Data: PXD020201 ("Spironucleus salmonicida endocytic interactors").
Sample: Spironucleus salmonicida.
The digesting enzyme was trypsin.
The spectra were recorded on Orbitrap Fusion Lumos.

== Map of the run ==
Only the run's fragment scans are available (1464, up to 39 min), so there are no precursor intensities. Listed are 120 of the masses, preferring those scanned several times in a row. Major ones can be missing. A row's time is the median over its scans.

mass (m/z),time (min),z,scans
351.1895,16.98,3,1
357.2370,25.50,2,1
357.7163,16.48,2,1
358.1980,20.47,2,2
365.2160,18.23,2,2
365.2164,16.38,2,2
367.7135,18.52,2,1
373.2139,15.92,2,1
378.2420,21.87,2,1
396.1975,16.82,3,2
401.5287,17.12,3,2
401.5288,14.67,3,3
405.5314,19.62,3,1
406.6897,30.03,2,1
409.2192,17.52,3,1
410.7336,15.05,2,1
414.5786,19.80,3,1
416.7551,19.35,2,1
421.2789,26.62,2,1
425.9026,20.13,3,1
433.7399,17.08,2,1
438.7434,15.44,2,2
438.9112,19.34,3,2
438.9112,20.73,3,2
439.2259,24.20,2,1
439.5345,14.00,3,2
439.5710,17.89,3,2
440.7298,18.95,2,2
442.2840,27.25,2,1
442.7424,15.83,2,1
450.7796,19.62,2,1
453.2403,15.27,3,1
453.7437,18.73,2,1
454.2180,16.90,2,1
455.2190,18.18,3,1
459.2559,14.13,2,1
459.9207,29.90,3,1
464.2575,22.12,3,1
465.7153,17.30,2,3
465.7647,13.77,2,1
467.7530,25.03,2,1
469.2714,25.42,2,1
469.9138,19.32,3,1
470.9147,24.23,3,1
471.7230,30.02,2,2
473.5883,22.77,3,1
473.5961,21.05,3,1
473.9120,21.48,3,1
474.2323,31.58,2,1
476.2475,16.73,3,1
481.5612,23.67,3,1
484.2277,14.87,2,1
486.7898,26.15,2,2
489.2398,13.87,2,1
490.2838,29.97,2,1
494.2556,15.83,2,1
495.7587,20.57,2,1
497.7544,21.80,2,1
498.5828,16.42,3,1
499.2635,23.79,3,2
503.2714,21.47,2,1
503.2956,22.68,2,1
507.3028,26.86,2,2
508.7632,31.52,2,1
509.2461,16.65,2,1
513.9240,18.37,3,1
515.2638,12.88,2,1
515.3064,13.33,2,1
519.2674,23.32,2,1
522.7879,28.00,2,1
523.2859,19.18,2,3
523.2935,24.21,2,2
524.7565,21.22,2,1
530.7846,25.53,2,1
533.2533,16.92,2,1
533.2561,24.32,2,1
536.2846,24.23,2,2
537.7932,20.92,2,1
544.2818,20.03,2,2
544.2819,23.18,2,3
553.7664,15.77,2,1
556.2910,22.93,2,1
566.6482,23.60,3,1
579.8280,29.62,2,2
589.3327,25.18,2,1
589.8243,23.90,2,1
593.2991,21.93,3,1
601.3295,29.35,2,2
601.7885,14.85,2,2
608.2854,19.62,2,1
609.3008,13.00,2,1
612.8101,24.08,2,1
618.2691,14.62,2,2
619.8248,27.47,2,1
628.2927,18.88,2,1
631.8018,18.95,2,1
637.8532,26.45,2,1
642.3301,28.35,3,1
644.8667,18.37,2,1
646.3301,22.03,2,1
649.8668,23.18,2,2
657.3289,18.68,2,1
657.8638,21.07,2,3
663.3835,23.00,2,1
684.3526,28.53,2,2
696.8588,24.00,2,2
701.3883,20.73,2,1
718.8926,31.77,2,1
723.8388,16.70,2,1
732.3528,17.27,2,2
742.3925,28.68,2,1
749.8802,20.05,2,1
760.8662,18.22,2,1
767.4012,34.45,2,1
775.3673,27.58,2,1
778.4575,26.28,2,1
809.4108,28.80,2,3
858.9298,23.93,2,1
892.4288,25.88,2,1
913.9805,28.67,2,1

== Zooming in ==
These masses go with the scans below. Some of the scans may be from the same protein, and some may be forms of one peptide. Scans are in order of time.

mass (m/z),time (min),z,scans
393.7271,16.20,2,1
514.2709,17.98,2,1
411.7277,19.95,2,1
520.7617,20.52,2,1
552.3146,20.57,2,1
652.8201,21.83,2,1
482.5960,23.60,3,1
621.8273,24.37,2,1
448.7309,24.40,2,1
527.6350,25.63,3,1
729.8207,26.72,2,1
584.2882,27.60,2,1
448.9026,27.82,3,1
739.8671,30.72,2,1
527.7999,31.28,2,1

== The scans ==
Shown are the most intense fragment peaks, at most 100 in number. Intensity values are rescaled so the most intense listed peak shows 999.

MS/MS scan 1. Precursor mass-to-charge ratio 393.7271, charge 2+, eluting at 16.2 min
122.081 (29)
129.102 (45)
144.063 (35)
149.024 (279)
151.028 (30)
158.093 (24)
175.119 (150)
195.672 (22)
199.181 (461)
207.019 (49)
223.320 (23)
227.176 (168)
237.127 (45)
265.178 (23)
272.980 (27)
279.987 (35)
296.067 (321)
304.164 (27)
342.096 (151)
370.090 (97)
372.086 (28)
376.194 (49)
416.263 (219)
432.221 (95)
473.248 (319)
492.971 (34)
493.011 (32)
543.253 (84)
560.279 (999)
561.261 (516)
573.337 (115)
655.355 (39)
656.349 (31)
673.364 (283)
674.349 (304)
Fragment matches: 158.093 is y1-NH3+ | 175.119 is y1+ | 199.181 is a2+ | 227.176 is b2+ | 237.127 is y4++ | 376.194 is y3+ | 473.248 is y4+ | 543.253 is y5-NH3+ | 560.279 is y5+ | 655.355 is y6-H2O+ | 673.364 is y6+
Best hit: ILSPSNR
P(correct): 90%
Protein: Phosphoglucomutase (SS50377_10853, V6M686)

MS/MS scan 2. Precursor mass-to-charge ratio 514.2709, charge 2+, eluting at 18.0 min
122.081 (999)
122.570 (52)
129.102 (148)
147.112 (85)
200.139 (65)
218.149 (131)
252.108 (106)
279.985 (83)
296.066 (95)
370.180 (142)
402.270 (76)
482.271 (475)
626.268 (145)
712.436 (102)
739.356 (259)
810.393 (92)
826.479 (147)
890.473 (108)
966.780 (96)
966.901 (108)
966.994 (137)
Fragment matches: 129.102 is y1-H2O+ | 147.112 is y1+ | 200.139 is y2-H2O+ | 218.149 is y2+ | 252.108 is b2+ | 370.180 is b6++ | 402.270 is y4+ | 482.271 is parent-CH4SO++ | 626.268 is b5+ | 712.436 is y7-CH4SO+ | 739.356 is b6+ | 810.393 is b7+ | 826.479 is y8-CH4SO+ | 890.473 is y8+
Best hit: HNM[Oxidation]LNLAAK
P(correct): 99%
Protein: Phosphoglucomutase (SS50377_10853, V6M686)

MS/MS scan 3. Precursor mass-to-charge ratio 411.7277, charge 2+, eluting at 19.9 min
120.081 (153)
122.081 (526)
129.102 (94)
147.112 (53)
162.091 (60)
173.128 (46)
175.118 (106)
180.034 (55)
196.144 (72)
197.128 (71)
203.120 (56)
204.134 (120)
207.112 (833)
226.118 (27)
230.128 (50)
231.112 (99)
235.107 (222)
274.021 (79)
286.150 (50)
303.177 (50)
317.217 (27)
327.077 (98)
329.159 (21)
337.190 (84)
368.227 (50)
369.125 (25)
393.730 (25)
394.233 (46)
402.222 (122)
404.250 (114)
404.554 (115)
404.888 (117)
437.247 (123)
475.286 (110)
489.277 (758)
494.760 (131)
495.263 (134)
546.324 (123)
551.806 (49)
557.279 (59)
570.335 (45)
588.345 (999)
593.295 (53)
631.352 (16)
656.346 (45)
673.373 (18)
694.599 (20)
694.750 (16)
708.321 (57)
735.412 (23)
Fragment matches: 120.081 is F immonium | 175.118 is y1+ | 207.112 is a2+ | 235.107 is b2+ | 286.150 is y2-NH3+ | 303.177 is y2+ | 489.277 is y4+ | 570.335 is y5-H2O+ | 588.345 is y5+ | 735.412 is y6+
Best hit: SFVSVQR
P(correct): 90%
Protein: CHY zinc finger domain-containing protein (SS50377_15986, V6LI21)

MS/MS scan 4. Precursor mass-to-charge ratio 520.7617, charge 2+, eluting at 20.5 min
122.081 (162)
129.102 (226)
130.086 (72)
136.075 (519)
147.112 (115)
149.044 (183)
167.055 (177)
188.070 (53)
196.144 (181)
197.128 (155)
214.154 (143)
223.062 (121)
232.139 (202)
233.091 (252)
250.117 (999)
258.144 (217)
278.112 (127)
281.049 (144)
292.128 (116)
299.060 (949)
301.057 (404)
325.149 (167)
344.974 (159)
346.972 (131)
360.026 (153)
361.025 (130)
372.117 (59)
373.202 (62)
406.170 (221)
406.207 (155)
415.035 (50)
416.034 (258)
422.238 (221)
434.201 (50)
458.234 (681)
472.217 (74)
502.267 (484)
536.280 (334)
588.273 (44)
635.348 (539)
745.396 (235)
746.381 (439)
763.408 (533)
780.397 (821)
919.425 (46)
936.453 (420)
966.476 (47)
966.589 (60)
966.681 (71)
Fragment matches: 129.102 is y1-H2O+ | 130.086 is y1-NH3+ | 136.075 is Y immonium | 147.112 is y1+ | 250.117 is a2+ | 258.144 is y2-NH3+ | 278.112 is b2+ | 406.170 is b3+ | 422.238 is y3+ | 536.280 is y4+ | 635.348 is y5+ | 746.381 is y6-NH3+ | 763.408 is y6+
Best hit: NYQVNFQK
P(correct): 99%
Protein: Uncharacterized protein (SS50377_18498, V6LN98)

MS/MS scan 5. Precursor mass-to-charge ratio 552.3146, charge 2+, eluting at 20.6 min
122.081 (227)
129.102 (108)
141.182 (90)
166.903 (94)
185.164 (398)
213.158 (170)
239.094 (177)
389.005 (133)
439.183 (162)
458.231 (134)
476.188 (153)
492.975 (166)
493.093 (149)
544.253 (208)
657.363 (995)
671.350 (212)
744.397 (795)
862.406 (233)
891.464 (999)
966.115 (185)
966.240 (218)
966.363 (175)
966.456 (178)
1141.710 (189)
Fragment matches: 129.102 is y1-H2O+ | 185.164 is a2+ | 213.158 is b2+ | 657.363 is y5+ | 744.397 is y6+ | 891.464 is y7+
Best hit: VLFSPQREK
P(correct): 80%
Protein: Ribosomal protein L19 (SS50377_15561, V6LUS5), if the peptide is right

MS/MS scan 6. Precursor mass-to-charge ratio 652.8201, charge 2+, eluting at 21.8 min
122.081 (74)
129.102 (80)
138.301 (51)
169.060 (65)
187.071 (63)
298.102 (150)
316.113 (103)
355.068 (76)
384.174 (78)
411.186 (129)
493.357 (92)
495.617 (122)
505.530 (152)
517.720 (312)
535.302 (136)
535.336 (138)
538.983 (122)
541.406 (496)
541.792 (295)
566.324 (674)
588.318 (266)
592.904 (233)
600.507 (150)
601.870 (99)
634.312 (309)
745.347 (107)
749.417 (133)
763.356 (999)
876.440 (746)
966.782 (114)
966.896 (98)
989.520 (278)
Fragment matches: 169.060 is b2-H2O+ | 187.071 is b2+ | 298.102 is b3-H2O+ | 316.113 is b3+ | 411.186 is b4-H2O+ | 634.312 is y5+ | 745.347 is y6-H2O+ | 763.356 is y6+ | 876.440 is y7+ | 989.520 is y8+
Best hit: EGELLEETTQR
P(correct): 99%
Protein: Uncharacterized protein (SS50377_23531, V6M586)

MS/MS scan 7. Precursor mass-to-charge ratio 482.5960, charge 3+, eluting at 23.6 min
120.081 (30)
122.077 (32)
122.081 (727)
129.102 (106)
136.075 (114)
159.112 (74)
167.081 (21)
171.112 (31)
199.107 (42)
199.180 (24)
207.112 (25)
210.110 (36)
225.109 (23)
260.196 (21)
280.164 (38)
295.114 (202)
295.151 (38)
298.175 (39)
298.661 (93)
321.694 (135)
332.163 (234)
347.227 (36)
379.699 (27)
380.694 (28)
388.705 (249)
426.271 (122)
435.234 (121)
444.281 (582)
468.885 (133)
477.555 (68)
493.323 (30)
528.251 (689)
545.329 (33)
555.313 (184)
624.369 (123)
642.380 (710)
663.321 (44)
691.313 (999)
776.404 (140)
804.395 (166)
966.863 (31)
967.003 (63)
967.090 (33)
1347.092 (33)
Fragment matches: 129.102 is y1-H2O+ | 136.075 is Y immonium | 171.112 is int. PT-CO | 199.107 is int. PT | 260.196 is y2+ | 280.164 is int. PSL-H2O | 298.175 is int. PSL | 321.694 is y6++ | 347.227 is y3+ | 426.271 is y4-H2O+ | 444.281 is y4+ | 528.251 is b5+ | 545.329 is y5+ | 624.369 is y6-H2O+ | 642.380 is y6+ | 663.321 is a6+ | 691.313 is b6+ | 776.404 is a7+ | 804.395 is b7+
Best hit: AQRGDYIPTPSLK
P(correct): 99%
Protein: Uncharacterized protein (SS50377_16776, V6LGT6)

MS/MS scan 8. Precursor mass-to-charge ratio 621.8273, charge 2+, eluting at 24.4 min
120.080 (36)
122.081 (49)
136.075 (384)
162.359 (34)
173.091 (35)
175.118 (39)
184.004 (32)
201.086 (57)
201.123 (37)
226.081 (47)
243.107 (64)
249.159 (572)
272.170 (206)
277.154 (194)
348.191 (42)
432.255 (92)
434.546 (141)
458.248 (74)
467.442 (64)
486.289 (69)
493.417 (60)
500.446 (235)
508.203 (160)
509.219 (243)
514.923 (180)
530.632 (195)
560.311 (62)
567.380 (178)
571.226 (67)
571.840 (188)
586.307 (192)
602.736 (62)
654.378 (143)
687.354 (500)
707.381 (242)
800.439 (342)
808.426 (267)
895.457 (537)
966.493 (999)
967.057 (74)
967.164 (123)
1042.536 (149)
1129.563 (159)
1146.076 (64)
Fragment matches: 120.080 is F immonium | 136.075 is Y immonium | 175.118 is y1+ | 249.159 is a2+ | 277.154 is b2+ | 348.191 is b3+ | 432.255 is y4+ | 560.311 is y5+ | 707.381 is y6+ | 808.426 is y7+ | 895.457 is y8+ | 966.493 is y9+ | 1129.563 is y10+
Best hit: LYASTFQSVAR
P(correct): 99%
Protein: Uncharacterized protein (SS50377_15993, V6LI26)

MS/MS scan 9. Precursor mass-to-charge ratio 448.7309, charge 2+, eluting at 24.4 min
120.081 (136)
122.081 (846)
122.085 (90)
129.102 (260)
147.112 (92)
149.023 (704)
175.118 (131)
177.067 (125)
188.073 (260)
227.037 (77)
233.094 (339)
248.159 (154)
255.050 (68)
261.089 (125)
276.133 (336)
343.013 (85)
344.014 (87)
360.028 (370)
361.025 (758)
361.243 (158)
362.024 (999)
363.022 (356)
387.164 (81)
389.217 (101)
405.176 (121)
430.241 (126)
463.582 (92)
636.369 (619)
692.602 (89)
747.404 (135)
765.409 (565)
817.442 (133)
Fragment matches: 120.081 is F immonium | 129.102 is y1-H2O+ | 147.112 is y1+ | 233.094 is a2+ | 248.159 is y2+ | 261.089 is b2+ | 361.243 is y3+ | 387.164 is int. EFQ-H2O | 389.217 is int. FQI | 405.176 is int. EFQ | 636.369 is y5+ | 747.404 is y6-H2O+ | 765.409 is y6+
Best hit: MEFQITK
P(correct): 98%
Protein: Uncharacterized protein (SS50377_18498, V6LN98)

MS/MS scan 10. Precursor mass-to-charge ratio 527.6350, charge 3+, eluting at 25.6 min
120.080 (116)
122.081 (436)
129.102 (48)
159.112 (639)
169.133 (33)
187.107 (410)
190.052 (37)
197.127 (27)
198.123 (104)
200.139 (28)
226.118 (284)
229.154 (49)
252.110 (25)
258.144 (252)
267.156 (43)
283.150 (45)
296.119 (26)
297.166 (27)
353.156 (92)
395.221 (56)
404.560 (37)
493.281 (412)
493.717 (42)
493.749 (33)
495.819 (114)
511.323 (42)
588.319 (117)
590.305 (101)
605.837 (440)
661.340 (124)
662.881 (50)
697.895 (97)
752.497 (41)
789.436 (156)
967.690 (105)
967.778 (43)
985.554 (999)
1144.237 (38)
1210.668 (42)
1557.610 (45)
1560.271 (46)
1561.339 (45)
Fragment matches: 120.080 is F immonium | 159.112 is a2+ | 169.133 is int. PV-CO | 187.107 is b2+ | 197.127 is int. PV | 198.123 is int. PQ-CO | 200.139 is int. KA | 226.118 is int. PQ | 258.144 is b3+ | 395.221 is y7++ | 493.281 is y9++ | 590.305 is y5+ | 605.837 is y11++ | 661.340 is y6+ | 697.895 is y13++ | 789.436 is y7+ | 985.554 is y9+ | 1210.668 is y11+
Best hit: SVALPQPVKANFPGR
P(correct): 99%
Protein: Uncharacterized protein (SS50377_11039, V6LWW8)

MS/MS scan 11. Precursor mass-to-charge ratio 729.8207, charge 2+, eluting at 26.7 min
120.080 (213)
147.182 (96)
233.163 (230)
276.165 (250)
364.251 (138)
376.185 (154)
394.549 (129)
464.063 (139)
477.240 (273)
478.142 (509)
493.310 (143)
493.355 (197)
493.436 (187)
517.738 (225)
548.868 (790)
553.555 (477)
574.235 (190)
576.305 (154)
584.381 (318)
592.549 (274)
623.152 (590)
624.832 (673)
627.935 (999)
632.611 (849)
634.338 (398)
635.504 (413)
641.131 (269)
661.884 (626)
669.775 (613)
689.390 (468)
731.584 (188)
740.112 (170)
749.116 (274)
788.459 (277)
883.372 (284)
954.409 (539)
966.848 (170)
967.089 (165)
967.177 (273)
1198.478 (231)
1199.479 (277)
Fragment matches: 120.080 is F immonium | 233.163 is a2+ | 276.165 is y2+ | 376.185 is b3+ | 883.372 is y7+ | 954.409 is y8+ | 1198.478 is y10+ | 1199.479 is y10+ M+1
Best hit: FLDEAFETDDTR
P(correct): 90%
Protein: Uncharacterized protein (SS50377_18498, V6LN98)

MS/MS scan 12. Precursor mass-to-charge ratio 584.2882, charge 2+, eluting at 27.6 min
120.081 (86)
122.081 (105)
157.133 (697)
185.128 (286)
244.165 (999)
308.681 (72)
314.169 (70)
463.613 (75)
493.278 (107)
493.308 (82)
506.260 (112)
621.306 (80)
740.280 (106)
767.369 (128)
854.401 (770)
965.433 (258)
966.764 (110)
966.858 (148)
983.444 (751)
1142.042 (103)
Fragment matches: 120.081 is F immonium | 157.133 is a2+ | 185.128 is b2+ | 244.165 is y2+ | 314.169 is b3+ | 506.260 is y4+ | 767.369 is y6+ | 854.401 is y7+ | 965.433 is y8-H2O+ | 983.444 is y8+
Best hit: ALESFNFDPK
P(correct): 99%
Protein: Phosphoglucomutase (SS50377_10853, V6M686)

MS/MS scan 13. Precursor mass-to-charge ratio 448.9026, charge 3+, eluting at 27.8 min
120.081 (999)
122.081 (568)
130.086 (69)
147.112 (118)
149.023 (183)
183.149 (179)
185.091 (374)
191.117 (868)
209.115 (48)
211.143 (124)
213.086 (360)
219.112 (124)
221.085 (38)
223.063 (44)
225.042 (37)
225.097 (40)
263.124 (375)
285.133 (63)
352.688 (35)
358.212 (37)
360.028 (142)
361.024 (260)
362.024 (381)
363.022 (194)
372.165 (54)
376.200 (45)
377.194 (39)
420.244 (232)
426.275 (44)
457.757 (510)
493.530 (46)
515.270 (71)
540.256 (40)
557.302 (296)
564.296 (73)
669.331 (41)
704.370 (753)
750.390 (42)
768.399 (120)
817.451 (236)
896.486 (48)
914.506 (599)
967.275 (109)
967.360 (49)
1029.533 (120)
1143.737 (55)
Fragment matches: 120.081 is F immonium | 130.086 is y1-NH3+ | 147.112 is y1+ | 183.149 is int. PI-CO | 185.091 is int. PD-CO | 191.117 is a2+ | 211.143 is int. PI | 213.086 is int. PD | 219.112 is b2+ | 225.097 is int. HS | 285.133 is int. FH | 352.688 is y6++ | 358.212 is int. PIF | 372.165 is int. FHS | 376.200 is y10+++ | 420.244 is y4+ | 457.757 is y8++ | 515.270 is y9++ | 557.302 is y5+ | 669.331 is int. PIFHSS | 704.370 is y6+ | 817.451 is y7+ | 914.506 is y8+ | 1029.533 is y9+
Best hit: AFPDPIFHSSVK
P(correct): 99%
Protein: Uncharacterized protein (SS50377_16776, V6LGT6)

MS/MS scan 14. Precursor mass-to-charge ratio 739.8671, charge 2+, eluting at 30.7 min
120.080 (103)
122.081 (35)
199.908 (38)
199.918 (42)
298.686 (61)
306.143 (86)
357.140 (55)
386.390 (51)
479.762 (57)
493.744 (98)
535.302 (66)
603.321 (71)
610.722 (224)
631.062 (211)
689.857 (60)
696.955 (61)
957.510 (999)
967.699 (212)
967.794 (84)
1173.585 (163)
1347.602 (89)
Fragment matches: 120.080 is F immonium | 306.143 is b3+ | 603.321 is y4+ | 957.510 is y8+ | 1173.585 is y10+
Best hit: TGFSEPASVWLER
P(correct): 85%
Protein: Leucine rich repeat-containing protein (SS50377_18331, V6LMS9)

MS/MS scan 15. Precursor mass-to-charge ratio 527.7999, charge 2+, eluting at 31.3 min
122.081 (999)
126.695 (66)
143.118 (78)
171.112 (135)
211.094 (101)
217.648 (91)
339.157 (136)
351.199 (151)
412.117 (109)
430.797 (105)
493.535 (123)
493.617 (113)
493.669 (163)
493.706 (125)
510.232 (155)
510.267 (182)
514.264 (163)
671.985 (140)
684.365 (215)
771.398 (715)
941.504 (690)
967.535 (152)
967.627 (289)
Fragment matches: 143.118 is a2+ | 171.112 is b2+ | 351.199 is y3+ | 514.264 is y4+ | 684.365 is y6+ | 771.398 is y7+ | 941.504 is y9+
Best hit: LGLSGIYGFK
P(correct): 98%
Protein: Uncharacterized protein (SS50377_23531, V6M586)

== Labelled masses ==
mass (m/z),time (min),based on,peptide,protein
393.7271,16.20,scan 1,ILSPSNR,Phosphoglucomutase (V6M686)
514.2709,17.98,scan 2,HNM[Oxidation]LNLAAK,Phosphoglucomutase (V6M686)
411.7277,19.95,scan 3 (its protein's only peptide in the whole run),SFVSVQR,CHY zinc finger domain-containing protein (V6LI21) (rests on one peptide)
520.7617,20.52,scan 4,NYQVNFQK,Uncharacterized protein (V6LN98)
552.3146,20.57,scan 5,VLFSPQREK (uncertain),"Ribosomal protein L19 (V6LUS5), if the peptide is right"
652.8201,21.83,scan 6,EGELLEETTQR,Uncharacterized protein (V6M586)
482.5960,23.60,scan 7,AQRGDYIPTPSLK,Uncharacterized protein (V6LGT6)
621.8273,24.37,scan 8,LYASTFQSVAR,Uncharacterized protein (V6LI26)
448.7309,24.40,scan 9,MEFQITK,Uncharacterized protein (V6LN98)
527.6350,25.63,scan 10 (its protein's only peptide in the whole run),SVALPQPVKANFPGR,Uncharacterized protein (V6LWW8) (rests on one peptide)
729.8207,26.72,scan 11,FLDEAFETDDTR,Uncharacterized protein (V6LN98)
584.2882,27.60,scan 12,ALESFNFDPK,Phosphoglucomutase (V6M686)
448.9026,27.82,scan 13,AFPDPIFHSSVK,Uncharacterized protein (V6LGT6)
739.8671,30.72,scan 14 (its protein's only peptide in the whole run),TGFSEPASVWLER,Leucine rich repeat-containing protein (V6LMS9) (rests on one peptide)
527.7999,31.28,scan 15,LGLSGIYGFK,Uncharacterized protein (V6M586)

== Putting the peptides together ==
- Scans 1, 2 and 12: 3 peptides of Phosphoglucomutase (SS50377_10853, V6M686). These scans cover residues 40-46, 260-269 and 296-304 of its 592 residues.
- Scans 4, 9 and 11: 3 peptides of Uncharacterized protein (SS50377_18498, V6LN98). These scans cover residues 312-323, 344-350 and 382-389 of its 434 residues.
- Scans 6 and 15: 2 peptides of Uncharacterized protein (SS50377_23531, V6M586). These scans cover residues 489-509 of its 509 residues.
- Scans 7 and 13: 2 peptides of Uncharacterized protein (SS50377_16776, V6LGT6). These scans cover residues 15-27 and 284-295 of its 515 residues.